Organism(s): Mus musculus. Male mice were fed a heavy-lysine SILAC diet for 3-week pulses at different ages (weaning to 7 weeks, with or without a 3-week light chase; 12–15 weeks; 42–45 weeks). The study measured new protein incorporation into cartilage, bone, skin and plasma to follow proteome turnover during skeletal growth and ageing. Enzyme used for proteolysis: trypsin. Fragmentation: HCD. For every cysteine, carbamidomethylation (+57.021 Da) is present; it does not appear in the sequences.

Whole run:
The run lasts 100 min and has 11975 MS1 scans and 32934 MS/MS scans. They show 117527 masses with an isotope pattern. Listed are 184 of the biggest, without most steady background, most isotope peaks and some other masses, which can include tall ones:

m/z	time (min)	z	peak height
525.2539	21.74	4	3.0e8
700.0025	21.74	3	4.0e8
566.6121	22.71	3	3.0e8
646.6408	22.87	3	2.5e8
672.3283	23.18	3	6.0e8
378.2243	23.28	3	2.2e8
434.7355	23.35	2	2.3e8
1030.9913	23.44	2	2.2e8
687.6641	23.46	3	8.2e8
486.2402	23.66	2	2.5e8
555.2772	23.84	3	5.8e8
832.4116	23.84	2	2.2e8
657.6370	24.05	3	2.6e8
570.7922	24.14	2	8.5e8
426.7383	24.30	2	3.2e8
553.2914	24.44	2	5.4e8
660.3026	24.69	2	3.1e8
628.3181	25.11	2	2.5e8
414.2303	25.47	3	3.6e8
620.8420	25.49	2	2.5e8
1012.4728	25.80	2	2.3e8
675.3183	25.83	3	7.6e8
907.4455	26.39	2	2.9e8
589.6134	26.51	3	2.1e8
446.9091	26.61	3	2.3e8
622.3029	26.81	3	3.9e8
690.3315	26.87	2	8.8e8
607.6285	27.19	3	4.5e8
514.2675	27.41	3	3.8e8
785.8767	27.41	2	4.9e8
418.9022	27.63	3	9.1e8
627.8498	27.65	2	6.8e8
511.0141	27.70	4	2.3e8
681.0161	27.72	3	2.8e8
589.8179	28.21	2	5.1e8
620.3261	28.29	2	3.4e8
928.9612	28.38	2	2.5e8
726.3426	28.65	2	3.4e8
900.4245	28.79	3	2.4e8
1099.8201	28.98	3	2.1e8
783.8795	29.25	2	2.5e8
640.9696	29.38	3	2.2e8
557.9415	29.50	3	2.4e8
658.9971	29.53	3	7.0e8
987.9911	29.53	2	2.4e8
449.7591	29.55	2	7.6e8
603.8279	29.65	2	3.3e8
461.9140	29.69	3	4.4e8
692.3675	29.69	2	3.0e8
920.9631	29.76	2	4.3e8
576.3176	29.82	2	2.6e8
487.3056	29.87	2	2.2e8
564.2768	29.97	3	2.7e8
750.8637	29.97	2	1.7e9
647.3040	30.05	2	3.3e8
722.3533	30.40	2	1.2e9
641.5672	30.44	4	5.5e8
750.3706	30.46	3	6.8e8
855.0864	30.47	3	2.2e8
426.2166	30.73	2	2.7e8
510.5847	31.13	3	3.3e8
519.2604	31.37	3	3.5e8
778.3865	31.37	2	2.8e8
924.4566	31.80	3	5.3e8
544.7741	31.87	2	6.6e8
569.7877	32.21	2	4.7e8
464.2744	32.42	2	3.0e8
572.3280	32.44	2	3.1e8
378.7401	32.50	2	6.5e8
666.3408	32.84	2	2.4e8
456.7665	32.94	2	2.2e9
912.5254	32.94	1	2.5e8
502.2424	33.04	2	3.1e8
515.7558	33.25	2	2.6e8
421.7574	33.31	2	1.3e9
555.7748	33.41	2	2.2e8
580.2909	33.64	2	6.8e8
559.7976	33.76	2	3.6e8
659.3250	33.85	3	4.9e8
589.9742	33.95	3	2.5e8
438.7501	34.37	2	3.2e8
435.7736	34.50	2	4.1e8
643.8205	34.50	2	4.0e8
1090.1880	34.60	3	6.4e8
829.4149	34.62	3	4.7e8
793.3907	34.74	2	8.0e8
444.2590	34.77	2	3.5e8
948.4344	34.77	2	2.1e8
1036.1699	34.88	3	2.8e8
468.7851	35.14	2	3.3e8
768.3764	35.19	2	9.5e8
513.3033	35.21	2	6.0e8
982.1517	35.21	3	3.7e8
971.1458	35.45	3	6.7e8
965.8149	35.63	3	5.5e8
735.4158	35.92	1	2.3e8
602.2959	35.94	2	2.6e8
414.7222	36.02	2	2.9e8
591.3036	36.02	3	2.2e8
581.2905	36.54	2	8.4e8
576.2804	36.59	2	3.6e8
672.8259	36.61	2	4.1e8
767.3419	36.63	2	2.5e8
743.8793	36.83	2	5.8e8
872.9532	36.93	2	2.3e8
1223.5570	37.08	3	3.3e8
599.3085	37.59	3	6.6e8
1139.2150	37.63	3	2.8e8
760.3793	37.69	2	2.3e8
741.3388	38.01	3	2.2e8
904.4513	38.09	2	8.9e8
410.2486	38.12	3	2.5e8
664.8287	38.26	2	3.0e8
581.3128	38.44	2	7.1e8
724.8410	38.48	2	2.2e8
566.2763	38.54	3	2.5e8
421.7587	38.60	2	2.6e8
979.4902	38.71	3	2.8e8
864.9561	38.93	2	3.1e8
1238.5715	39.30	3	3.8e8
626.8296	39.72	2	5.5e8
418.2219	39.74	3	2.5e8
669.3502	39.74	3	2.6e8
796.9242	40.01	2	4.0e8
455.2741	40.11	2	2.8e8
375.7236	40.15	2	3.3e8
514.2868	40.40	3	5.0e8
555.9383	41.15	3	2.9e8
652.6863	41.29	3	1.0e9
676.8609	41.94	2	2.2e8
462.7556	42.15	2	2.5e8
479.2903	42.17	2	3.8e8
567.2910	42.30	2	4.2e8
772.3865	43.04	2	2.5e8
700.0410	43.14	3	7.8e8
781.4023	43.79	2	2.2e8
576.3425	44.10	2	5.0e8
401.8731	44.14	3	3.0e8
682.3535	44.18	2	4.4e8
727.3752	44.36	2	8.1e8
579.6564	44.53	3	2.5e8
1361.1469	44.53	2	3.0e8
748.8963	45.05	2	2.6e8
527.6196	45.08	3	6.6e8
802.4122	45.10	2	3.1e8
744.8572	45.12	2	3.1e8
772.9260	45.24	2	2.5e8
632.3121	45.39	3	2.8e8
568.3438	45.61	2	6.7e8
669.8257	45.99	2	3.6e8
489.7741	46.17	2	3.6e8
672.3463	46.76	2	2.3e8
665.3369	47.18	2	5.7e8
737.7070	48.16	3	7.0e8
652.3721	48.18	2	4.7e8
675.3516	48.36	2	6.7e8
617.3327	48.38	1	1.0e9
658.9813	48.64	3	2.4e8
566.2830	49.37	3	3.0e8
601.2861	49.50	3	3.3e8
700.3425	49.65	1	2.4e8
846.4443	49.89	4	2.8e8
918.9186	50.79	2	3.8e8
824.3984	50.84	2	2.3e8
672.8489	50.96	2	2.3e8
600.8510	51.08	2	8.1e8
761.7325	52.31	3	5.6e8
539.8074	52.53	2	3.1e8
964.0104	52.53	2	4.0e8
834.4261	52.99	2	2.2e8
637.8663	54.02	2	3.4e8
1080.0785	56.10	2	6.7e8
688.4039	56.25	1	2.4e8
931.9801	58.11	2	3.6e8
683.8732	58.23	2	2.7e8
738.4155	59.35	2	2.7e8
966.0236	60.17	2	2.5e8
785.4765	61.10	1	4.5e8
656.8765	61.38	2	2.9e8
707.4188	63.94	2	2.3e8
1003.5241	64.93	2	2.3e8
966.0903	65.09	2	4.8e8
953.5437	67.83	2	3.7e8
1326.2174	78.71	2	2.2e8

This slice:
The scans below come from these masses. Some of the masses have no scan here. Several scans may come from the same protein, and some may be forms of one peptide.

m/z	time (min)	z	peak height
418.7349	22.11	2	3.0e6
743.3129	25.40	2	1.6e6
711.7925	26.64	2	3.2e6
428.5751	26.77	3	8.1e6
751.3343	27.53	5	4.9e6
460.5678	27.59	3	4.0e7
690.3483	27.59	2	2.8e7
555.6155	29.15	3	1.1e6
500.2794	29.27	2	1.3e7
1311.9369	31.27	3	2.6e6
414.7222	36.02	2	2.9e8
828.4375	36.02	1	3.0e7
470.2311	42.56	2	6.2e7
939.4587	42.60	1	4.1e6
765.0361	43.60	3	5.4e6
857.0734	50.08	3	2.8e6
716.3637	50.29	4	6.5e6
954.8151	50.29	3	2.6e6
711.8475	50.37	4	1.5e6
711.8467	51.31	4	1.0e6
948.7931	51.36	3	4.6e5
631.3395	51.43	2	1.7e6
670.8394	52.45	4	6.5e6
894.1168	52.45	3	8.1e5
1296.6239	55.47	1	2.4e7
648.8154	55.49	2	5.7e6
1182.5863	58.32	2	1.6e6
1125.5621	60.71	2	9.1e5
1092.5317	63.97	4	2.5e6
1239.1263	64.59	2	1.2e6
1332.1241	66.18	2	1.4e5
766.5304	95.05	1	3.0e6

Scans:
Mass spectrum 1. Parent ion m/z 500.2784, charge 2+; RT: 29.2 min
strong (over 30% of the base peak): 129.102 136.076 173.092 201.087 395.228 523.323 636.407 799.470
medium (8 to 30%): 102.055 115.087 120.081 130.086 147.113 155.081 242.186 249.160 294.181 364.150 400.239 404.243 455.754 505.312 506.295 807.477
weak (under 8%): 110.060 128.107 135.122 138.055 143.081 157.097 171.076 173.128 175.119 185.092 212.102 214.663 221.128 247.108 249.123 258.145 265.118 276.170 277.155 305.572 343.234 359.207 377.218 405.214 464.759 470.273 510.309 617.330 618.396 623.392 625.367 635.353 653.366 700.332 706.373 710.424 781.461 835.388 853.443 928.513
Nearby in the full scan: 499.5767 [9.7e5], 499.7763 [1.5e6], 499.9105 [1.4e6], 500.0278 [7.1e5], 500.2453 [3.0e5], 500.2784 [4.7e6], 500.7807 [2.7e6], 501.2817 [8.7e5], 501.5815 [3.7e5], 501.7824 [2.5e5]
Assignments: 147.113: y1 +K; 294.181: y2 +F; 395.228: y3 +T; 523.323: y4 +K; 636.407: y5 +L; 799.470: y6 +Y; 400.239: y6++; 928.513: y7 +E; 464.759: y7++; 201.087: b2 +AE; 364.150: b3 +Y; 706.373: b6 +LKT; 853.443: b7 +F; 129.102: y1-H2O; 130.086: y1-NH3; 276.170: y2-H2O; 277.155: y2-NH3; 377.218: y3-H2O; 505.312: y4-H2O; 506.295: y4-NH3; 618.396: y5-H2O; 781.461: y6-H2O; 455.754: y7-H2O++; 173.092: a2; 221.128: int. TF-CO; 242.186: int. LK; 249.123: int. TF; 343.234: int. LKT; 102.055: imm(E); 120.081: imm(F); 136.076: imm(Y)
Shortlist:
* AEYLKTFK | very strong
Source protein: Lactadherin (Mfge8, P21956)

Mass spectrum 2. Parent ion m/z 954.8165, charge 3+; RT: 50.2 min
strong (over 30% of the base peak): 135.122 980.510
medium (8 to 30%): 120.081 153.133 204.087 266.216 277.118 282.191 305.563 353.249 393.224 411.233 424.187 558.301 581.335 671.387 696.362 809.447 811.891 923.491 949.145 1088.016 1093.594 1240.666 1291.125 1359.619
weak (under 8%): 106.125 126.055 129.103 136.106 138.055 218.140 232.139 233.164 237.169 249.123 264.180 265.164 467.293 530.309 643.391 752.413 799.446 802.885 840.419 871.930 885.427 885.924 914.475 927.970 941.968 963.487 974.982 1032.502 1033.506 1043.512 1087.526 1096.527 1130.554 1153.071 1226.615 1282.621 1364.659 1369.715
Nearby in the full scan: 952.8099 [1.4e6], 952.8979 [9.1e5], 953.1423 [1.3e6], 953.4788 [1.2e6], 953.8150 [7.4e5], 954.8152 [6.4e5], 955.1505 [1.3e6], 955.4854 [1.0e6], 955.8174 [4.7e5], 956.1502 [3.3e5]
Assignments: 153.133: y1 +K(+6.02); 266.216: y2 +L; 353.249: y3 +S; 467.293: y4 +N; 581.335: y5 +N; 696.362: y6 +D; 809.447: y7 +L; 923.491: y8 +N; 980.510: y9 +G; 1093.594: y10 +L; 1240.666: y11 +F; 1369.715: y12 +E; 752.413: y13++ +K(+6.02); 974.982: y18++; 1032.502: y19++ +D; 1096.527: y20++ +Q; 1153.071: y21++ +I; 1226.615: y22++ +F; 1291.125: y23++ +E; 1364.659: y24++ +F; 282.191: b2 +K(+6.02)F; 411.233: b3 +E; 558.301: b4 +F; 671.387: b5 +I; 799.446: b6 +Q; 914.475: b7 +D; 1043.512: b8 +E; 1130.554: b9 +S; 1359.619: b12 +GGD; 811.891: b14++ +K(+6.02)E; 885.427: b15++ +F; 941.968: b16++ +L; 135.122: y1-H2O; 136.106: y1-NH3; 963.487: y9-NH3; 1087.526: y20-H2O++; 1088.016: y20-NH3++; 1282.621: y23-NH3++; 264.180: b2-H2O; 265.164: b2-NH3; 393.224: b3-H2O; 802.885: b14-H2O++; 530.309: a4; 643.391: a5; 949.145: precursor-NH3+++; 249.123: int. FE-CO; 277.118: int. FE; 424.187: int. FEF; 120.081: imm(F); 885.924: b15++ isotope
Shortlist:
* K(+6.02)FEFIQDESGGDK(+6.02)EFLGNLDNNSLK(+6.02) | very strong
Source protein: Lactadherin (Mfge8, P21956)

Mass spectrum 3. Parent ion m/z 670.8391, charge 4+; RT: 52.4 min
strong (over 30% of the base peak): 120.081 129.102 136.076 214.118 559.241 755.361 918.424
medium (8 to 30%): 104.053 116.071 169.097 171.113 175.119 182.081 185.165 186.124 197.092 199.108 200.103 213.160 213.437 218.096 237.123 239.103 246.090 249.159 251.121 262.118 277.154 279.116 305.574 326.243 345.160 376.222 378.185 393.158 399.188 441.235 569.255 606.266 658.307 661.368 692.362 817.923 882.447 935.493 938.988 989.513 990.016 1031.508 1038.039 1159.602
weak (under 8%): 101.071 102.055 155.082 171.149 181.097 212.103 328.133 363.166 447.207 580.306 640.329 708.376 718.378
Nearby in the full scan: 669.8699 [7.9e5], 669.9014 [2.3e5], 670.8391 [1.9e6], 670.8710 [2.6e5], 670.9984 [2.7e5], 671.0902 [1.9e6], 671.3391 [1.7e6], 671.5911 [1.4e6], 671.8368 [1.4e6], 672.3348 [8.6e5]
Assignments: 175.119: y1 +R; 559.241: y4 +SCH; 658.307: y5 +V; 755.361: y6 +P; 378.185: y6++; 918.424: y7 +Y; 1031.508: y8 +L; 1159.602: y9 +K; 580.306: y9++; 718.378: y11++ +YI; 817.923: y13++ +AQ; 882.447: y14++ +E; 938.988: y15++ +L; 989.513: y16++ +T; 1038.039: y17++ +P; 692.362: y17+++; 214.118: b2 +VN; 345.160: b3 +M; 606.266: b5 +FN; 197.092: b2-NH3; 328.133: b3-NH3; 186.124: a2; 171.113: int. PT-CO; 181.097: int. PT-H2O; 199.108: int. PT; 200.103: int. AQ; 212.103: int. NP; 218.096: int. NM-CO; 246.090: int. NM; 249.159: int. YI-CO; 251.121: int. MF-CO; 262.118: int. FN; 277.154: int. YI; 279.116: int. MF; 363.166: int. AQY; 393.158: int. NMF; 441.235: int. PTLE; 640.329: int. PTLEAQ; 101.071: imm(Q); 102.055: imm(E); 104.053: imm(M); 120.081: imm(F); 136.076: imm(Y); 990.016: y16++ isotope
Shortlist:
* VNMFNPTLEAQYIKLYPVSCHR | very strong
Source protein: Lactadherin (Mfge8, P21956)

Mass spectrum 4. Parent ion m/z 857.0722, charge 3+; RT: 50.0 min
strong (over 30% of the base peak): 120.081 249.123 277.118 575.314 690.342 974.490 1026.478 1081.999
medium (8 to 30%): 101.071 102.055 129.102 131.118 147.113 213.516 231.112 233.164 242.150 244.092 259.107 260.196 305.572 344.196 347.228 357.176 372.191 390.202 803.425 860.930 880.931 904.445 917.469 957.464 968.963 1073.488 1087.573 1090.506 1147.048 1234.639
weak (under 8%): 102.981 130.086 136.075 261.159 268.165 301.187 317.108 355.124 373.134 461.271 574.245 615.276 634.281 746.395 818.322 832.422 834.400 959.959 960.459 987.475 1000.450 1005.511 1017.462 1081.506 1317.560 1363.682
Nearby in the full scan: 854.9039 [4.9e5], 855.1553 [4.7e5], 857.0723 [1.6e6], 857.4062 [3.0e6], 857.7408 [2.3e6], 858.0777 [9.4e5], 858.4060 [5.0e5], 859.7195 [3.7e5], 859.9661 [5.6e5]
Assignments: 147.113: y1 +K; 260.196: y2 +L; 347.228: y3 +S; 461.271: y4 +N; 575.314: y5 +N; 690.342: y6 +D; 803.425: y7 +L; 917.469: y8 +N; 974.490: y9 +G; 1087.573: y10 +L; 1234.639: y11 +F; 1363.682: y12 +E; 746.395: y13++ +K; 832.422: y15++ +GD; 860.930: y16++ +G; 904.445: y17++ +S; 968.963: y18++ +E; 1026.478: y19++ +D; 1090.506: y20++ +Q; 1147.048: y21++ +I; 277.118: b2 +EF; 390.202: b3 +I; 129.102: y1-H2O; 130.086: y1-NH3; 957.464: y9-NH3; 959.959: y18-H2O++; 960.459: y18-NH3++; 1081.506: y20-H2O++; 1081.999: y20-NH3++; 259.107: b2-H2O; 372.191: b3-H2O; 615.276: b5-H2O; 1317.560: b12-H2O; 102.055: a1; 249.123: a2; 233.164: int. FI-CO; 242.150: int. IQ; 244.092: int. QD; 261.159: int. FI; 317.108: int. SGGD; 355.124: int. QDE-H2O; 357.176: int. IQD; 373.134: int. QDE; 101.071: imm(Q); 120.081: imm(F)
Shortlist:
* EFIQDESGGDKEFLGNLDNNSLK | very strong
Source protein: Lactadherin (Mfge8, P21956)

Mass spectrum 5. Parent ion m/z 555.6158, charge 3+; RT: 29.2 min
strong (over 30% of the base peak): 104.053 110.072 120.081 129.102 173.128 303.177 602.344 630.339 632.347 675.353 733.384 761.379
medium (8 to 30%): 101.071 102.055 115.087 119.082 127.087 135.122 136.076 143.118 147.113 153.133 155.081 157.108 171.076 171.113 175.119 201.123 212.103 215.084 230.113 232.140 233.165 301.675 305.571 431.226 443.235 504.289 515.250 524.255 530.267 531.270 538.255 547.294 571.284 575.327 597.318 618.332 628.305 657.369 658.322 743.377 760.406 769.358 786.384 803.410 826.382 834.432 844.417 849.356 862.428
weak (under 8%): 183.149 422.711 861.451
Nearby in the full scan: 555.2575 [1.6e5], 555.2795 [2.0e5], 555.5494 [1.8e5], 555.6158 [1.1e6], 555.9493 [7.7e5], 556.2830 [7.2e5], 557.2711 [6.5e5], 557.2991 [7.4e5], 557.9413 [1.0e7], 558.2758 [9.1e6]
Assignments: 175.119: y1 +R; 232.140: y2 +G; 303.177: y3 +A; 547.294: y5 +SR(+0.98); 618.332: y6 +A; 675.353: y7 +G; 803.410: y8 +Q; 531.270: b5; 630.339: b6 +V; 761.379: b7 +M; 862.428: b8 +T; 524.255: b10++ +QG; 157.108: y1-H2O; 443.235: y4-NH3; 530.267: y5-NH3; 658.322: y7-NH3; 786.384: y8-NH3; 844.417: b8-H2O; 422.711: b8-H2O++; 515.250: b10-H2O++; 602.344: a6; 733.384: a7; 834.432: a8; 212.103: int. TQ-H2O; 230.113: int. TQ; 101.071: imm(Q); 104.053: imm(M)
Shortlist:
* MRVSGVMTQGASR(+0.98)AGR | strong
Source protein: Lactadherin (Mfge8, P21956)

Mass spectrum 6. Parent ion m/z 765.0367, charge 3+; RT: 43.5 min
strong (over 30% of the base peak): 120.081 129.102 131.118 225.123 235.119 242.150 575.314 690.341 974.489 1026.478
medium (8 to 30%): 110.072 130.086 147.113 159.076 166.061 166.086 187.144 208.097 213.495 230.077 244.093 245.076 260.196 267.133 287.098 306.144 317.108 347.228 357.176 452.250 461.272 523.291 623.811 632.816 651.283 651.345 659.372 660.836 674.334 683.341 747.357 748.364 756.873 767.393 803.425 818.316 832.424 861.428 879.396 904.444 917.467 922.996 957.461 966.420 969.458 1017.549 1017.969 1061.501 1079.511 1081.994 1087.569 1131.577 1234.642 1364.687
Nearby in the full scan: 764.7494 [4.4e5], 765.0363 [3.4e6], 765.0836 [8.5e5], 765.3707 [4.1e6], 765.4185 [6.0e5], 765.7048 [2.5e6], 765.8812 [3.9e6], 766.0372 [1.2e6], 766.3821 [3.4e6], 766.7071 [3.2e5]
Relative to scan 4, the neutral mass is about 276.11 Da lighter. Shared peaks include that scan's y7, y8, y9, y10, y11, y15++, y17++ and y19++.
Assignments: 147.113: y1 +K; 260.196: y2 +L; 347.228: y3 +S; 461.272: y4 +N; 575.314: y5 +N; 690.341: y6 +D; 803.425: y7 +L; 917.467: y8 +N; 974.489: y9 +G; 1087.569: y10 +L; 1234.642: y11 +F; 832.424: y15++; 904.444: y17++ +SG; 1026.478: y19++ +DE; 242.150: b2 +IQ; 357.176: b3 +D; 129.102: y1-H2O; 130.086: y1-NH3; 957.461: y9-NH3; 1017.969: y19-NH3++; 1081.994: y20-NH3++; 225.123: b2-NH3; 230.077: int. DN; 244.093: int. QD; 245.076: int. DE; 317.108: int. SGGD; 120.081: imm(F)
Shortlist:
* IQDESGGDKEFLGNLDNNSLK | very strong
Source protein: Lactadherin (Mfge8, P21956)

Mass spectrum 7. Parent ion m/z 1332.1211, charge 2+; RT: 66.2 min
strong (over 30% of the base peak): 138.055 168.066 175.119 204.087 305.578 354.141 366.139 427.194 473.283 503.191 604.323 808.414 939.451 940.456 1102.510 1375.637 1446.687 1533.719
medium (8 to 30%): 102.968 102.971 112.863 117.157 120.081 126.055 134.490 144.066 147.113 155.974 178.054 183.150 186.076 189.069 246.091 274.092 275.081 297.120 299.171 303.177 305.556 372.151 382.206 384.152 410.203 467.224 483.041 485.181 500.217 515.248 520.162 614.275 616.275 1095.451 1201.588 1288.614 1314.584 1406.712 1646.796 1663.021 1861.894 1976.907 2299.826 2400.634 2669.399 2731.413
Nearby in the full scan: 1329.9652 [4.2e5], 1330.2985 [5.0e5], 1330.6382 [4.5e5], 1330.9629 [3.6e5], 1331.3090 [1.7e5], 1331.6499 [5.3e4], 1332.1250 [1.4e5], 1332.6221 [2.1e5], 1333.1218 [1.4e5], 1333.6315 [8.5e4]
Assignments: 175.119: y1 +R; 303.177: y2 +Q; 473.283: y4 +GL; 604.323: y5 +M; 808.414: y7 +GF; 939.451: y8 +M; 1102.510: y9 +Y; 1201.588: y10 +V; 1288.614: y11 +S; 1446.687: y13 +AS; 1533.719: y14 +S; 1646.796: y15 +I; 1861.894: y17 +SQ; 1976.907: y18 +D; 189.069: b2 +GM; 503.191: b6; 616.275: b7 +I; 485.181: b6-H2O; 299.171: int. GLQ; 120.081: imm(F); 940.456: y8 isotope
Shortlist:
* GMEGGAIADSQISASSVYMGFMGLQR | very strong
Source protein: Lactadherin (Mfge8, P21956)

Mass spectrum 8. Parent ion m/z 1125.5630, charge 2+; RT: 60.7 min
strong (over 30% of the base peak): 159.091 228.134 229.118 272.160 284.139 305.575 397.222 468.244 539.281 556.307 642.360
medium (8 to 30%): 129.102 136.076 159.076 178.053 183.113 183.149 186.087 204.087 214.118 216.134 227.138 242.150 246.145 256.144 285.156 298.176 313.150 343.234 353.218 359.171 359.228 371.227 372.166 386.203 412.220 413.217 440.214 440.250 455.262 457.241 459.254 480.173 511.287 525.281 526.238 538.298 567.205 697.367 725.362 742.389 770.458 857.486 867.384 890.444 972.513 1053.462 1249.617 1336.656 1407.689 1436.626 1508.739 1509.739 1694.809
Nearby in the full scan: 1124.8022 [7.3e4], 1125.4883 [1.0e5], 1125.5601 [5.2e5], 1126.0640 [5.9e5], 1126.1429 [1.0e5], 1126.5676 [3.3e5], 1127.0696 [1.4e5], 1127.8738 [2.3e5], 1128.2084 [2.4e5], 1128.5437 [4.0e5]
Assignments: 246.145: y2 +QV; 359.228: y3 +I; 642.360: y5 +PW; 770.458: y6 +K; 857.486: y7 +S; 972.513: y8 +D; 1249.617: y10 +NY; 1336.656: y11 +S; 1407.689: y12 +A; 1508.739: y13 +T; 1694.809: y14 +W; 159.076: b2 +TG; 272.160: b3 +I; 371.227: b4 +V; 556.307: b6 +NA; 742.389: b7 +W; 228.134: y2-H2O; 229.118: y2-NH3; 353.218: b4-H2O; 468.244: b5-NH3; 538.298: b6-H2O; 539.281: b6-NH3; 725.362: b7-NH3; 343.234: a4; 186.087: int. NA; 214.118: int. VN; 216.134: int. SK; 242.150: int. IQ; 256.144: int. PW-CO; 284.139: int. PW; 285.156: int. VNA; 359.171: int. AWT; 372.166: int. NAW; 397.222: int. PWI; 480.173: int. SNYD; 525.281: int. PWIQ; 136.076: imm(Y); 159.091: imm(W); 1509.739: y13 isotope
Shortlist:
* TGIVNAWTASNYDSKPWIQV | very strong
Source protein: Lactadherin (Mfge8, P21956)

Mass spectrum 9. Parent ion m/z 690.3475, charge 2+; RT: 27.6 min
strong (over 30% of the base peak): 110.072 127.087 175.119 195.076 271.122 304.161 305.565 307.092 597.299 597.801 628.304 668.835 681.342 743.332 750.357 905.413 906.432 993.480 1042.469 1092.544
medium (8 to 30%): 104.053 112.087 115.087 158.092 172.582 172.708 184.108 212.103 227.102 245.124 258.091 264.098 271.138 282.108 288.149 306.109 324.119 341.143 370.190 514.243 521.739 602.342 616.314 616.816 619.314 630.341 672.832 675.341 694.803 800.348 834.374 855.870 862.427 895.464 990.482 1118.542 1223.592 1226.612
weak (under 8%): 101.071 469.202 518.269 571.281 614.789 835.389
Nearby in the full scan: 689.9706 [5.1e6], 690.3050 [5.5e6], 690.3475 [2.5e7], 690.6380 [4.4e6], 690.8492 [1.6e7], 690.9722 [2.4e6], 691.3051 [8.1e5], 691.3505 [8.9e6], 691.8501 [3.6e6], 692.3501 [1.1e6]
Against scan 5, the neutral mass is about 285.15 Da lighter. Shared peaks include scan 5's b6, b8 and y1. Moved by the same mass: that scan's y8 to 518.269 (y5 here).
Assignments: 175.119: y1 +R; 518.269: y5; 619.314: y6 +T; 750.357: y7 +M; 993.480: y10 +SGV; 1092.544: y11 +V; 288.149: b2 +MR; 630.341: b6; 862.427: b8 +MT; 990.482: b9 +Q; 1118.542: b11 +GA; 158.092: y1-NH3; 245.124: y2-NH3; 616.314: y12-NH3++; 271.122: b2-NH3; 370.190: b3-NH3; 514.243: b5-NH3; 602.342: a6; 681.342: precursor-H2O++; 101.071: imm(Q); 104.053: imm(M); 112.087: imm(R-NH3); 616.816: y12-NH3++ isotope
Shortlist:
* MRVSGVMTQGASR | very strong
Source protein: Lactadherin (Mfge8, P21956)

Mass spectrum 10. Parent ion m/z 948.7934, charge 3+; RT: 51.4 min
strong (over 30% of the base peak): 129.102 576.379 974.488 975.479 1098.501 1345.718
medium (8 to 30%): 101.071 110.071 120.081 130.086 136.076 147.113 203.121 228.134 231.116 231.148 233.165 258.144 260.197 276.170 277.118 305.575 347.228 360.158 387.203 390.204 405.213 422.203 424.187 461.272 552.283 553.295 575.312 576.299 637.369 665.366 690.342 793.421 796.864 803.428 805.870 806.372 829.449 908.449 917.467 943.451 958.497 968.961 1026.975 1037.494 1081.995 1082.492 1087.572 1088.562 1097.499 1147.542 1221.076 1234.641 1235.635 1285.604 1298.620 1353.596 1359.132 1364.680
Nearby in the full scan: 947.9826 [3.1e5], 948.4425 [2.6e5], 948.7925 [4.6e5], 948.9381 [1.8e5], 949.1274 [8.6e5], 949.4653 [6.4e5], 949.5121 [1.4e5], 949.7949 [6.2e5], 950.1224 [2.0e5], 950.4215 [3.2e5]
Compared with scan 4, the neutral mass is about 275.16 Da heavier. Recurring here: scan 4's y5, y6, y7, y8, y9, y10, y11 and y18++. Moved by the same mass: scan 4's b2 to 552.283 (b4 here), b3 to 665.366 (b5 here).
Assignments: 147.113: y1 +K; 260.197: y2 +L; 347.228: y3 +S; 461.272: y4 +N; 575.312: y5 +N; 690.342: y6 +D; 803.428: y7 +L; 917.467: y8 +N; 974.488: y9 +G; 1087.572: y10 +L; 1234.641: y11 +F; 968.961: y18++; 276.170: b2 +KF; 405.213: b3 +E; 552.283: b4 +F; 665.366: b5 +I; 793.421: b6 +Q; 908.449: b7 +D; 1037.494: b8 +E; 1353.596: b12; 805.870: b14++ +KE; 129.102: y1-H2O; 130.086: y1-NH3; 1081.995: y20-NH3++; 387.203: b3-H2O; 796.864: b14-H2O++; 637.369: a5; 390.204: int. EFI; 424.187: int. FEF; 101.071: imm(Q); 120.081: imm(F); 806.372: b14++ isotope; 1082.492: y20-NH3++ isotope; 1235.635: y11 isotope
Shortlist:
* KFEFIQDESGGDKEFLGNLDNNSLK | very strong
Source protein: Lactadherin (Mfge8, P21956)

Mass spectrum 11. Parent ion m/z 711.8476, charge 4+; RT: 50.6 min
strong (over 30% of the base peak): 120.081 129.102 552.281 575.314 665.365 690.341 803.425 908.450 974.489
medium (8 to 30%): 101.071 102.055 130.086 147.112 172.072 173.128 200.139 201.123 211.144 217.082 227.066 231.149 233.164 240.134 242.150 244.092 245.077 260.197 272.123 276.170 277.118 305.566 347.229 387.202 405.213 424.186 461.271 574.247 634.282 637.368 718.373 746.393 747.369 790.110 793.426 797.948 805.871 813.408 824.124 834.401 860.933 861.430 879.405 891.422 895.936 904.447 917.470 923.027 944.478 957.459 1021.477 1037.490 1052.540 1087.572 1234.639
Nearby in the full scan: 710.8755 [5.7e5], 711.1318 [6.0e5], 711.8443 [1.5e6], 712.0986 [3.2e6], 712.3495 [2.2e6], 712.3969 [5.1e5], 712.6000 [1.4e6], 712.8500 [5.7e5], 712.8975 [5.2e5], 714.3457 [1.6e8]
The same neutral mass as scan 10, in a different charge state. Recurring here: scan 10's y4, y5, y6, y7, y8, y9, y10 and y11.
Assignments: 147.112: y1 +K; 260.197: y2 +L; 347.229: y3 +S; 461.271: y4 +N; 575.314: y5 +N; 690.341: y6 +D; 803.425: y7 +L; 917.470: y8 +N; 974.489: y9 +G; 1087.572: y10 +L; 1234.639: y11 +F; 746.393: y13++ +KE; 860.933: y16++ +GGD; 904.447: y17++ +S; 276.170: b2 +KF; 405.213: b3 +E; 552.281: b4 +F; 665.365: b5 +I; 793.426: b6 +Q; 908.450: b7 +D; 1037.490: b8 +E; 805.871: b14++; 879.405: b15++ +F; 1021.477: b18++ +LGN; 129.102: y1-H2O; 130.086: y1-NH3; 957.459: y9-NH3; 895.936: y17-NH3++; 387.202: b3-H2O; 891.422: b7-NH3; 637.368: a5; 172.072: int. GN; 173.128: int. SL-CO; 201.123: int. SL; 217.082: int. ES; 227.066: int. DE-H2O; 242.150: int. IQ; 244.092: int. QD; 245.077: int. DE; 277.118: int. FE; 424.186: int. FEF; 101.071: imm(Q); 102.055: imm(E); 120.081: imm(F); 861.430: y16++ isotope
Shortlist:
* KFEFIQDESGGDKEFLGNLDNNSLK | very strong
Source protein: Lactadherin (Mfge8, P21956)

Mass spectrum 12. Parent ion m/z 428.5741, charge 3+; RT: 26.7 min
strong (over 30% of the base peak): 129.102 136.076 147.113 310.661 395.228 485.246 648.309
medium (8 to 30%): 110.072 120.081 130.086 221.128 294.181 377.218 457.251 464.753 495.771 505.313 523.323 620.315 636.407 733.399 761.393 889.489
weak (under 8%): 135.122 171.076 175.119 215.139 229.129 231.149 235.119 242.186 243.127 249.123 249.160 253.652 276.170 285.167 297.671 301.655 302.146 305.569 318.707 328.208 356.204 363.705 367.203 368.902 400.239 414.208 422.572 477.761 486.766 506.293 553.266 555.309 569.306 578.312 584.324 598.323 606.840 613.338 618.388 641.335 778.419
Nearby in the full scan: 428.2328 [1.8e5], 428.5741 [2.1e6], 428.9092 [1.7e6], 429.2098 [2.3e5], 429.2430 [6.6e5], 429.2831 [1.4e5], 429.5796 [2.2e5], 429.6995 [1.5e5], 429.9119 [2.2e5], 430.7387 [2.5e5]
Relative to scan 1, this peptide measures about 284.16 Da heavier. Shared peaks include scan 1's y1, y2, y3, y4, y5 and y6++. Shifted by that mass, divided by the ion's charge: that scan's b2 to 485.246 (b5 here), b3 to 648.309 (b6 here), y7++ to 606.840 (y10++ here).
Assignments: 147.113: y1 +K; 294.181: y2 +F; 395.228: y3 +T; 523.323: y4 +K; 636.407: y5 +L; 318.707: y5++; 400.239: y6++ +Y; 606.840: y10++; 285.167: b3 +AGR; 356.204: b4 +A; 485.246: b5 +E; 243.127: b5++; 648.309: b6 +Y; 761.393: b7 +L; 889.489: b8 +K; 495.771: b9++ +T; 569.306: b10++ +F; 129.102: y1-H2O; 130.086: y1-NH3; 276.170: y2-H2O; 377.218: y3-H2O; 505.313: y4-H2O; 506.293: y4-NH3; 253.652: y4-NH3++; 598.323: y10-NH3++; 486.766: b9-H2O++; 328.208: a4; 457.251: a5; 620.315: a6; 733.399: a7; 422.572: precursor-H2O+++; 221.128: int. TF-CO; 242.186: int. LK; 249.123: int. TF; 414.208: int. GRAE; 120.081: imm(F); 136.076: imm(Y)
Shortlist:
* AGRAEYLKTFK | very strong
Source protein: Lactadherin (Mfge8, P21956)

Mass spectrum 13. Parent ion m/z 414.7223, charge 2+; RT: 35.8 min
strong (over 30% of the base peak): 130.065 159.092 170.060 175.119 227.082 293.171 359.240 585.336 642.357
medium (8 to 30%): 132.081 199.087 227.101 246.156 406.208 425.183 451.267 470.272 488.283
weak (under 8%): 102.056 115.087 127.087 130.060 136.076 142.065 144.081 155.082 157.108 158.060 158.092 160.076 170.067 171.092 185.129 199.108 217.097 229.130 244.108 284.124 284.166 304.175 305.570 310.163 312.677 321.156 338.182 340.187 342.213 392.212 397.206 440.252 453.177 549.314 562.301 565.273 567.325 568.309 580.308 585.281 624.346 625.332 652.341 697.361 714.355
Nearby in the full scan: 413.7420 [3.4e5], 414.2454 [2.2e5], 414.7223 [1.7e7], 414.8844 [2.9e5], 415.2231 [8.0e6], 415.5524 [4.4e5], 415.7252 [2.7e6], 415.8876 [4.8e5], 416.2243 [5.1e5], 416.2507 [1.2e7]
Assignments: 175.119: y1 +R; 246.156: y2 +A; 359.240: y3 +L; 488.283: y4 +E; 585.336: y5 +P; 293.171: y5++; 642.357: y6 +G; 244.108: b2 +WG; 157.108: y1-H2O; 158.092: y1-NH3; 229.130: y2-NH3; 342.213: y3-NH3; 470.272: y4-H2O; 567.325: y5-H2O; 568.309: y5-NH3; 284.166: y5-H2O++; 624.346: y6-H2O; 625.332: y6-NH3; 312.677: y6-H2O++; 565.273: b5-H2O; 406.208: precursor-NH3++; 127.087: int. GP-CO; 155.082: int. GP; 185.129: int. LA; 199.108: int. PE-CO; 227.101: int. PE; 284.124: int. GPE; 340.187: int. PEL; 397.206: int. GPEL; 102.056: imm(E); 159.092: imm(W)
Shortlist:
* WGPELAR | very strong
Source protein: Lactadherin (Mfge8, P21956)

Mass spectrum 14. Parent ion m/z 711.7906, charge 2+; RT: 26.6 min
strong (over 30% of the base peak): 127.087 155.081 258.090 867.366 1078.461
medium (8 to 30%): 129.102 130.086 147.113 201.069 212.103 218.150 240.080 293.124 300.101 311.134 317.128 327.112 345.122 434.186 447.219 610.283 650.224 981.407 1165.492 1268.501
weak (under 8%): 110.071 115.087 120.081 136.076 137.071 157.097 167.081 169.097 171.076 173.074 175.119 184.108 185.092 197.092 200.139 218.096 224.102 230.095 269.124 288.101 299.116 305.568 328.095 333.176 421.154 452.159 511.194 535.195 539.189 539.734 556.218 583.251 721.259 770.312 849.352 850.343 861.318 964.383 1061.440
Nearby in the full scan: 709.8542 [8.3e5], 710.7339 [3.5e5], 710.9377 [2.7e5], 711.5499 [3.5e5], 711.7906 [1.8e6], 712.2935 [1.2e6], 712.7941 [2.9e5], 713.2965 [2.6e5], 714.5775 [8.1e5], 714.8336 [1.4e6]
Assignments: 147.113: y1 +K; 218.150: y2 +A; 333.176: y3 +D; 447.219: y4 +N; 610.283: y5 +Y; 770.312: y6 +C; 867.366: y7 +P; 434.186: y7++; 981.407: y8 +N; 1078.461: y9 +P; 539.734: y9++; 1165.492: y10 +S; 583.251: y10++; 258.090: b2 +PC; 345.122: b3 +S; 556.218: b5 +PN; 129.102: y1-H2O; 130.086: y1-NH3; 200.139: y2-H2O; 849.352: y7-H2O; 850.343: y7-NH3; 964.383: y8-NH3; 1061.440: y9-NH3; 240.080: b2-H2O; 327.112: b3-H2O; 539.189: b5-NH3; 230.095: a2; 317.128: a3; 157.097: int. SP-CO; 167.081: int. SP-H2O; 184.108: int. PN-CO; 185.092: int. SP; 212.103: int. PN; 421.154: int. PCY; 535.195: int. NPCY; 650.224: int. PCYND; 721.259: int. PCYNDA; 136.076: imm(Y)
Shortlist:
* PCSPNPCYNDAK | very strong
Source protein: Lactadherin (Mfge8, P21956)

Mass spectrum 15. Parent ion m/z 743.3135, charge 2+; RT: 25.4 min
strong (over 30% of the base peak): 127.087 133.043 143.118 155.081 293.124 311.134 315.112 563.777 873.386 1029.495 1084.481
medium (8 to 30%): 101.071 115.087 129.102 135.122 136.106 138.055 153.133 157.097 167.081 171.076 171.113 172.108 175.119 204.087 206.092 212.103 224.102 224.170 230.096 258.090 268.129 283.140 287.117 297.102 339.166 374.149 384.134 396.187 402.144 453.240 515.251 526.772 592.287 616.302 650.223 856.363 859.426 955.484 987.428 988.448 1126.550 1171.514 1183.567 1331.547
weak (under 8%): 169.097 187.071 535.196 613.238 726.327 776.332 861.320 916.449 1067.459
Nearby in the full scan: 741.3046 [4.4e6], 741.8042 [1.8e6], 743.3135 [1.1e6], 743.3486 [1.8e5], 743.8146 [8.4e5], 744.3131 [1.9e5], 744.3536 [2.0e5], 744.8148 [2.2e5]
Assignments: 153.133: y1 +K(+6.02); 224.170: y2 +A; 453.240: y4 +ND; 616.302: y5 +Y; 776.332: y6 +C; 873.386: y7 +P; 987.428: y8 +N; 1084.481: y9 +P; 1171.514: y10 +S; 1331.547: y11 +C; 155.081: b2 +GP; 315.112: b3 +C; 402.144: b4 +S; 613.238: b6 +PN; 135.122: y1-H2O; 136.106: y1-NH3; 856.363: y7-NH3; 1067.459: y9-NH3; 297.102: b3-H2O; 384.134: b4-H2O; 127.087: a2; 287.117: a3; 374.149: a4; 187.071: int. DA; 212.103: int. PN; 230.096: int. PC-CO; 258.090: int. PC; 396.187: int. SPNP; 535.196: int. NPCY; 650.223: int. PCYND; 133.043: imm(C(cam))
Shortlist:
* GPCSPNPCYNDAK(+6.02) | very strong
Source protein: Lactadherin (Mfge8, P21956)

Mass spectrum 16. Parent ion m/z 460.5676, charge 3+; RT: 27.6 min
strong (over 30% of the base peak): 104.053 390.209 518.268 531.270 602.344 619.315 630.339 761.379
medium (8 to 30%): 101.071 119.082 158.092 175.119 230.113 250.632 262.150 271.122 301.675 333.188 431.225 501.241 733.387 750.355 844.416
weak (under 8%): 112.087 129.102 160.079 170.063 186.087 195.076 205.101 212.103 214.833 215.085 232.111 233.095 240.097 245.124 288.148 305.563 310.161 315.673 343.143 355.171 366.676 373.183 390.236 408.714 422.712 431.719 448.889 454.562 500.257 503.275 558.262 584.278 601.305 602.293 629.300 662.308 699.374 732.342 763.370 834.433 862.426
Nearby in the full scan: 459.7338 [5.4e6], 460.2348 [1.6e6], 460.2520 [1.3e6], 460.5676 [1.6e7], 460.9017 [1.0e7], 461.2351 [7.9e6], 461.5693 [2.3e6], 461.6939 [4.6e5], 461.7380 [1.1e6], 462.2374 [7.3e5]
Same neutral mass as scan 9, in a different charge state and at about the same time. Recurring here: that scan's b2, b6, b8, y1, y5, y6 and y7.
Assignments: 175.119: y1 +R; 262.150: y2 +S; 333.188: y3 +A; 390.209: y4 +G; 518.268: y5 +Q; 619.315: y6 +T; 310.161: y6++; 750.355: y7 +M; 288.148: b2 +MR; 531.270: b5 +VSG; 630.339: b6 +V; 315.673: b6++; 761.379: b7 +M; 862.426: b8 +T; 431.719: b8++; 158.092: y1-NH3; 245.124: y2-NH3; 373.183: y4-NH3; 500.257: y5-H2O; 501.241: y5-NH3; 250.632: y5-H2O++; 601.305: y6-H2O; 602.293: y6-NH3; 732.342: y7-H2O; 366.676: y7-H2O++; 271.122: b2-NH3; 844.416: b8-H2O; 422.712: b8-H2O++; 503.275: a5; 602.344: a6; 733.387: a7; 834.433: a8; 454.562: precursor-H2O+++; 186.087: int. QG; 205.101: int. MT-CO; 212.103: int. TQ-H2O; 215.085: int. MT-H2O; 230.113: int. TQ; 233.095: int. MT; 101.071: imm(Q); 104.053: imm(M); 112.087: imm(R-NH3)
Shortlist:
* MRVSGVMTQGASR | very strong
Source protein: Lactadherin (Mfge8, P21956)

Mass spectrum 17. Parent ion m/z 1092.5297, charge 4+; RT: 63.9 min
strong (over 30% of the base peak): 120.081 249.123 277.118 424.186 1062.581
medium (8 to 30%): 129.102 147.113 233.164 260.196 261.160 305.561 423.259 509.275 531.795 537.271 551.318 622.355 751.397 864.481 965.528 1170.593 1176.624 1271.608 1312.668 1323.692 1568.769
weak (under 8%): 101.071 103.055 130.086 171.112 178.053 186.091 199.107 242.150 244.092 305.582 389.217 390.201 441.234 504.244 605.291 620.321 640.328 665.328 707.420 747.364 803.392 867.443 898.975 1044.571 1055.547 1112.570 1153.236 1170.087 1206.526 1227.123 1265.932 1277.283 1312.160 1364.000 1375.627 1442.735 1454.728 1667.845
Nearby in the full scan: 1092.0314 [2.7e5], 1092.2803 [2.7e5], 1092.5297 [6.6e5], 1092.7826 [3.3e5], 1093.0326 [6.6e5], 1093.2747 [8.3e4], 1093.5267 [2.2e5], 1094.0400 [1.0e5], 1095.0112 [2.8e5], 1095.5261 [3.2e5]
Assignments: 147.113: y1 +K; 260.196: y2 +I; 423.259: y3 +Y; 551.318: y4 +Q; 622.355: y5 +A; 751.397: y6 +E; 864.481: y7 +L; 965.528: y8 +T; 1062.581: y9 +P; 531.795: y9++; 1176.624: y10 +N; 1323.692: y11 +F; 1454.728: y12 +M; 1568.769: y13 +N; 1667.845: y14 +V; 1055.547: y18++; 1112.570: y19++ +N; 1170.087: y20++ +D; 1312.160: y23++ +GNL; 277.118: b2 +FE; 424.186: b3 +F; 537.271: b4 +I; 665.328: b5 +Q; 129.102: y1-H2O; 130.086: y1-NH3; 1044.571: y9-H2O; 249.123: a2; 509.275: a4; 171.112: int. LG; 199.107: int. PT; 233.164: int. FI-CO; 242.150: int. IQ; 244.092: int. QD; 261.160: int. FI; 389.217: int. FIQ; 390.201: int. EFI; 441.234: int. PTLE; 504.244: int. FIQD; 640.328: int. PTLEAQ; 101.071: imm(Q); 120.081: imm(F); 1170.593: y20++ isotope; 1312.668: y23++ isotope
Shortlist:
* FEFIQDESGGDKEFLGNLDNNSLKVNMFNPTLEAQYIK selected as M+2 | weak
* FEFIQDESGGDKEFLGN(+0.98)LDNNSLKVNMFNPTLEAQYIK selected as M+1 | very weak
* FEFIQDESGGDKEFLGNLDN(+0.98)NSLKVNMFNPTLEAQYIK selected as M+1 | very weak
Source protein: Lactadherin (Mfge8, P21956)

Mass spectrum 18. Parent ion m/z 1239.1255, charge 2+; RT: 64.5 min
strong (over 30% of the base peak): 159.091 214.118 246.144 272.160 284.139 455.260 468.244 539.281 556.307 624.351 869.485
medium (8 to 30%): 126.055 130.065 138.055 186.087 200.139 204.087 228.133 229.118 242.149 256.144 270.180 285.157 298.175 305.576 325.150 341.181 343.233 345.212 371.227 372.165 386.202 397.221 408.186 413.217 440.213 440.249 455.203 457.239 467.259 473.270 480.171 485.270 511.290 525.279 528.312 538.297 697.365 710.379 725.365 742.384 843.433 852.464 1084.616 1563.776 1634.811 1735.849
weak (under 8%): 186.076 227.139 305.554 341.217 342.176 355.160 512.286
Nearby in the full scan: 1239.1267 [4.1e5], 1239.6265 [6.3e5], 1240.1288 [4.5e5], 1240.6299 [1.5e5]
Relative to scan 8, this peptide measures about 227.12 Da heavier. The peaks in common include scan 8's b3, b4, b6 and b7. Shifted by that mass: scan 8's y2 to 473.270 (y4 here), y5 to 869.485 (y7 here), y7 to 1084.616 (y9 here), y11 to 1563.776 (y13 here), y12 to 1634.811 (y14 here).
Assignments: 246.144: y2 +NL; 345.212: y3 +V; 473.270: y4 +Q; 869.485: y7 +PWI; 1084.616: y9 +SK; 1563.776: y13; 1634.811: y14 +A; 1735.849: y15 +T; 272.160: b3 +TGI; 371.227: b4 +V; 485.270: b5 +N; 556.307: b6 +A; 742.384: b7 +W; 843.433: b8 +T; 228.133: y2-H2O; 229.118: y2-NH3; 455.260: y4-H2O; 852.464: y7-NH3; 467.259: b5-H2O; 468.244: b5-NH3; 538.297: b6-H2O; 539.281: b6-NH3; 725.365: b7-NH3; 343.233: a4; 528.312: a6; 186.087: int. NA; 214.118: int. VN; 242.149: int. IQ; 256.144: int. PW-CO; 270.180: int. GIV; 284.139: int. PW; 285.157: int. VNA; 341.217: int. IQV; 342.176: int. QVN; 372.165: int. NAW; 397.221: int. PWI; 480.171: int. SNYD; 525.279: int. PWIQ; 624.351: int. PWIQV; 159.091: imm(W)
Shortlist:
* TGIVNAWTASNYDSKPWIQVNL | very strong
Source protein: Lactadherin (Mfge8, P21956)

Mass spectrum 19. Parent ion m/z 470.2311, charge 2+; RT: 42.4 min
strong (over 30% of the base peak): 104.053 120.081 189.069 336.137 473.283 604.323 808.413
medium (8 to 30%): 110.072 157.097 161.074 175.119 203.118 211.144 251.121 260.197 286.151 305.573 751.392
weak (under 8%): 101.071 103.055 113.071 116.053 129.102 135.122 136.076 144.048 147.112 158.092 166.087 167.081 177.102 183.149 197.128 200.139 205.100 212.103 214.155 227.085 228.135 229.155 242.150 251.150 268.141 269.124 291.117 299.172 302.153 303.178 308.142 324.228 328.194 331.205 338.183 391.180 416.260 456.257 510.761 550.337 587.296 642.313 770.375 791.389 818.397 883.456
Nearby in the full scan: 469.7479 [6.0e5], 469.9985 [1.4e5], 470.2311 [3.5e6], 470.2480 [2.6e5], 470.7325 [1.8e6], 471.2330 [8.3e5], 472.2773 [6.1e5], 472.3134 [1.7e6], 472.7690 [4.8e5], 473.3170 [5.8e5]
Against scan 7, the neutral mass is about 1723.78 Da lighter. Recurring here: scan 7's y1, y2, y4, y5 and y7.
Assignments: 175.119: y1 +R; 303.178: y2 +Q; 416.260: y3 +L; 473.283: y4 +G; 604.323: y5 +M; 751.392: y6 +F; 808.413: y7 +G; 189.069: b2 +MG; 336.137: b3 +F; 158.092: y1-NH3; 286.151: y2-NH3; 456.257: y4-NH3; 587.296: y5-NH3; 791.389: y7-NH3; 161.074: a2; 308.142: a3; 214.155: int. LQ-CO; 242.150: int. LQ; 299.172: int. GLQ; 302.153: int. MGL; 101.071: imm(Q); 104.053: imm(M); 120.081: imm(F)
Shortlist:
* MGFMGLQR | very strong
Source protein: Lactadherin (Mfge8, P21956)

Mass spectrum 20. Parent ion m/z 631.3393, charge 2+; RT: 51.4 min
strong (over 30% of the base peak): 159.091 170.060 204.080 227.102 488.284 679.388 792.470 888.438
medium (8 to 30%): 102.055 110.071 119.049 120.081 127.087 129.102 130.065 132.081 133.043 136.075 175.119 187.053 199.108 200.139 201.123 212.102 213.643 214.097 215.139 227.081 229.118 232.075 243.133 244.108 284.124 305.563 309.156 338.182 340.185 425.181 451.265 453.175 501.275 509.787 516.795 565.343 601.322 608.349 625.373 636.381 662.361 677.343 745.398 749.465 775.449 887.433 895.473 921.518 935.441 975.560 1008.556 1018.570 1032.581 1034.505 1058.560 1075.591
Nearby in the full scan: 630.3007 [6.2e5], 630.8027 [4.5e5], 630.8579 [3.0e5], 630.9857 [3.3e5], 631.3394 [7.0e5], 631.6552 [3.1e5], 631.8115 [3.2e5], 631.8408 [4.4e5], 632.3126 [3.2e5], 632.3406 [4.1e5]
Relative to scan 13, the neutral mass is about 433.23 Da heavier. Shared peaks include scan 13's b2 and y1. Moved by the same mass, divided by the ion's charge: scan 13's y2 to 679.388 (y5 here), y3 to 792.470 (y6 here), y4 to 921.518 (y7 here), y5 to 1018.570 (y8 here), y5++ to 509.787 (y8++ here).
Assignments: 175.119: y1 +R; 338.182: y2 +Y; 451.265: y3 +L; 608.349: y4 +R(+0.98); 679.388: y5 +A; 792.470: y6 +L; 921.518: y7 +E; 1018.570: y8 +P; 509.787: y8++; 1075.591: y9 +G; 244.108: b2 +WG; 662.361: y5-NH3; 775.449: y6-NH3; 501.275: y8-NH3++; 1058.560: y9-NH3; 284.124: int. GPE; 340.185: int. PEL; 102.055: imm(E); 136.075: imm(Y); 159.091: imm(W)
Shortlist:
* WGPELAR(+0.98)LYR | strong
Source protein: Lactadherin (Mfge8, P21956)

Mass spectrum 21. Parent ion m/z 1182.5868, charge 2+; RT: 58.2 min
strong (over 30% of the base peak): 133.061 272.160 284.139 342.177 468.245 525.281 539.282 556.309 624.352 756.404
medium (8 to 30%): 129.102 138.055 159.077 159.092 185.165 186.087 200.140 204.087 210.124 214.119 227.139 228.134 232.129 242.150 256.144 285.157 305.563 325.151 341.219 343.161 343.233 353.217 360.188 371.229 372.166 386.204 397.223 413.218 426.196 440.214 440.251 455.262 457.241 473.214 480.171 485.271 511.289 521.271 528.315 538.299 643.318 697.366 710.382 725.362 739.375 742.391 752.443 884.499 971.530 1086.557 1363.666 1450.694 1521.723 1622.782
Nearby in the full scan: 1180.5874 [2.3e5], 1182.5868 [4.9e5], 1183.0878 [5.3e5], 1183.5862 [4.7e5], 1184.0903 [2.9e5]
Relative to scan 18, this peptide measures about 113.08 Da lighter. Shared peaks include scan 18's b3, b4, b5, b6 and b7. Shifted by that mass: scan 18's y3 to 232.129 (y2 here), y4 to 360.188 (y3 here), y7 to 756.404 (y6 here), y9 to 971.530 (y8 here), y13 to 1450.694 (y12 here).
Assignments: 133.061: y1 +N; 232.129: y2 +V; 360.188: y3 +Q; 756.404: y6 +PWI; 884.499: y7 +K; 971.530: y8 +S; 1086.557: y9 +D; 1363.666: y11 +NY; 1450.694: y12 +S; 1521.723: y13 +A; 1622.782: y14 +T; 159.077: b2 +TG; 272.160: b3 +I; 371.229: b4 +V; 485.271: b5 +N; 556.309: b6 +A; 742.391: b7 +W; 214.119: y2-H2O; 342.177: y3-H2O; 343.161: y3-NH3; 455.262: y4-H2O; 739.375: y6-NH3; 353.217: b4-H2O; 468.245: b5-NH3; 538.299: b6-H2O; 539.282: b6-NH3; 725.362: b7-NH3; 343.233: a4; 528.315: a6; 186.087: int. NA; 200.140: int. QV-CO; 228.134: int. QV; 242.150: int. IQ; 256.144: int. PW-CO; 284.139: int. PW; 285.157: int. VNA; 341.219: int. IQV; 372.166: int. NAW; 397.223: int. PWI; 473.214: int. NAWT; 480.171: int. SNYD; 525.281: int. PWIQ; 624.352: int. PWIQV; 159.092: imm(W)
Shortlist:
* TGIVNAWTASNYDSKPWIQVN | very strong
Source protein: Lactadherin (Mfge8, P21956)

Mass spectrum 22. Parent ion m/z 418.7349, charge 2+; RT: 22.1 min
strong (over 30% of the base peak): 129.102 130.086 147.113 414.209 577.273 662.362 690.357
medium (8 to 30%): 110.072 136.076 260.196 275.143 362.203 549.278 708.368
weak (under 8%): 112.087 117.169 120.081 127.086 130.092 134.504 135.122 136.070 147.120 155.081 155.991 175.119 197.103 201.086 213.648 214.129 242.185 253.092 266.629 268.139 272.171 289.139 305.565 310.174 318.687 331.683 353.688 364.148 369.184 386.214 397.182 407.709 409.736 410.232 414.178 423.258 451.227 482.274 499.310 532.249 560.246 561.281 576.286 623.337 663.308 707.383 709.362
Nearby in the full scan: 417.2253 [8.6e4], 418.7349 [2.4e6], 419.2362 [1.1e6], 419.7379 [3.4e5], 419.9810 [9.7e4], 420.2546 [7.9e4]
Assignments: 147.113: y1 +K; 260.196: y2 +L; 423.258: y3 +Y; 623.337: y5 +AE; 214.129: b2 +GR; 414.209: b4 +AE; 577.273: b5 +Y; 289.139: b5++; 690.357: b6 +L; 129.102: y1-H2O; 130.086: y1-NH3; 242.185: y2-H2O; 197.103: b2-NH3; 268.139: b3-NH3; 397.182: b4-NH3; 560.246: b5-NH3; 386.214: a4; 549.278: a5; 662.362: a6; 201.086: int. AE; 364.148: int. AEY; 112.087: imm(R-NH3); 136.076: imm(Y)
Shortlist:
* GRAEYLK | strong
Source protein: Lactadherin (Mfge8, P21956)

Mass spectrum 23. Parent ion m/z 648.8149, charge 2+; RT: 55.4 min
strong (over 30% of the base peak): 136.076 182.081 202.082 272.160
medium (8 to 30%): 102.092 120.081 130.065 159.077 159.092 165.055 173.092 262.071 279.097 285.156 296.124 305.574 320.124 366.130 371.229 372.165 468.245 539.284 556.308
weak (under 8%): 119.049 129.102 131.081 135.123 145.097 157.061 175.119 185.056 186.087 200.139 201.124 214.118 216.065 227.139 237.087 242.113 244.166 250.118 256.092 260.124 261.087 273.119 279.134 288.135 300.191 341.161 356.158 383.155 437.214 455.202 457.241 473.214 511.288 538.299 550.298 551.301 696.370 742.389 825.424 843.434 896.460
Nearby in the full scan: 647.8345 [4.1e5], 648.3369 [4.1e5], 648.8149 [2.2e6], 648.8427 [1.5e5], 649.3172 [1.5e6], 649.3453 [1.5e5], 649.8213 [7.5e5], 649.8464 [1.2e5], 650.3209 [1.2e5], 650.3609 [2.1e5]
Relative to scan 8, this peptide measures about 953.50 Da lighter. Shared peaks include that scan's b2, b3, b4, b6 and b7. Moved by the same mass: that scan's y10 to 296.124 (y2 here), y11 to 383.155 (y3 here).
Assignments: 182.081: y1 +Y; 296.124: y2 +N; 383.155: y3 +S; 159.077: b2 +TG; 272.160: b3 +I; 371.229: b4 +V; 556.308: b6 +NA; 742.389: b7 +W; 843.434: b8 +T; 279.097: y2-NH3; 366.130: y3-NH3; 468.245: b5-NH3; 538.299: b6-H2O; 539.284: b6-NH3; 825.424: b8-H2O; 896.460: b9-H2O; 131.081: a2; 244.166: a3; 145.097: int. TA-CO; 173.092: int. TA; 186.087: int. NA; 202.082: int. SN; 214.118: int. VN; 242.113: int. TAS-H2O; 260.124: int. TAS; 273.119: int. ASN; 285.156: int. VNA; 288.135: int. WT; 372.165: int. NAW; 473.214: int. NAWT; 136.076: imm(Y); 159.092: imm(W)
Shortlist:
* TGIVNAWTASNY | very strong
Source protein: Lactadherin (Mfge8, P21956)

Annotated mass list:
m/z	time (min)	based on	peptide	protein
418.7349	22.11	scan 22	GRAEYLK	Mfge8
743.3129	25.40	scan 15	GPCSPNPCYNDAK(+6.02)	Mfge8
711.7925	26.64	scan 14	PCSPNPCYNDAK	Mfge8
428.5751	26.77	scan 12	AGRAEYLKTFK	Mfge8
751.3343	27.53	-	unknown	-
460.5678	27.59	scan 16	MRVSGVMTQGASR	Mfge8
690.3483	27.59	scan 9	MRVSGVMTQGASR	Mfge8
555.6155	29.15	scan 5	MRVSGVMTQGASR(+0.98)AGR	Mfge8
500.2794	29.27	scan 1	AEYLKTFK	Mfge8
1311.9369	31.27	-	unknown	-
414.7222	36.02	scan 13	WGPELAR	Mfge8
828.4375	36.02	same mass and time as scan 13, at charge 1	WGPELAR	Mfge8
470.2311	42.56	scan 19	MGFMGLQR	Mfge8
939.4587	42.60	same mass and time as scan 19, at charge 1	MGFMGLQR	Mfge8
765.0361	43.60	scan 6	IQDESGGDKEFLGNLDNNSLK	Mfge8
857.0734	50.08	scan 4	EFIQDESGGDKEFLGNLDNNSLK	Mfge8
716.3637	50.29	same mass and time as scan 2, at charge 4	K(+6.02)FEFIQDESGGDK(+6.02)EFLGNLDNNSLK(+6.02)	Mfge8
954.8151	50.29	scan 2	K(+6.02)FEFIQDESGGDK(+6.02)EFLGNLDNNSLK(+6.02)	Mfge8
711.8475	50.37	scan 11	KFEFIQDESGGDKEFLGNLDNNSLK	Mfge8
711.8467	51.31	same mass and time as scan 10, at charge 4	KFEFIQDESGGDKEFLGNLDNNSLK	Mfge8
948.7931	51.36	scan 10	KFEFIQDESGGDKEFLGNLDNNSLK	Mfge8
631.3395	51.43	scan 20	WGPELAR(+0.98)LYR	Mfge8
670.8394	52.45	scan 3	VNMFNPTLEAQYIKLYPVSCHR	Mfge8
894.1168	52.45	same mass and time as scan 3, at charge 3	VNMFNPTLEAQYIKLYPVSCHR	Mfge8
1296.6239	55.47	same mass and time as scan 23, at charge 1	TGIVNAWTASNY	Mfge8
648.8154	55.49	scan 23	TGIVNAWTASNY	Mfge8
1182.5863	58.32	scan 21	TGIVNAWTASNYDSKPWIQVN	Mfge8
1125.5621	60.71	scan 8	TGIVNAWTASNYDSKPWIQV	Mfge8
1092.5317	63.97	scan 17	FEFIQDESGGDKEFLGNLDNNSLKVNMFNPTLEAQYIK selected as M+2 (uncertain)	Mfge8
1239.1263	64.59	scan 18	TGIVNAWTASNYDSKPWIQVNL	Mfge8
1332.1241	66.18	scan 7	GMEGGAIADSQISASSVYMGFMGLQR	Mfge8
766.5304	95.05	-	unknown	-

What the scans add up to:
- Scans 1, 2, 3, 4, 5, 6, 7, 8, 9, 10, 11, 12, 13, 14, 15, 16, 17, 18, 19, 20, 21, 22 and 23: 20 peptides of Lactadherin (Mfge8, P21956). These scans cover residues 66-78, 153-210, 214-237 and 246-292 of its 463 residues.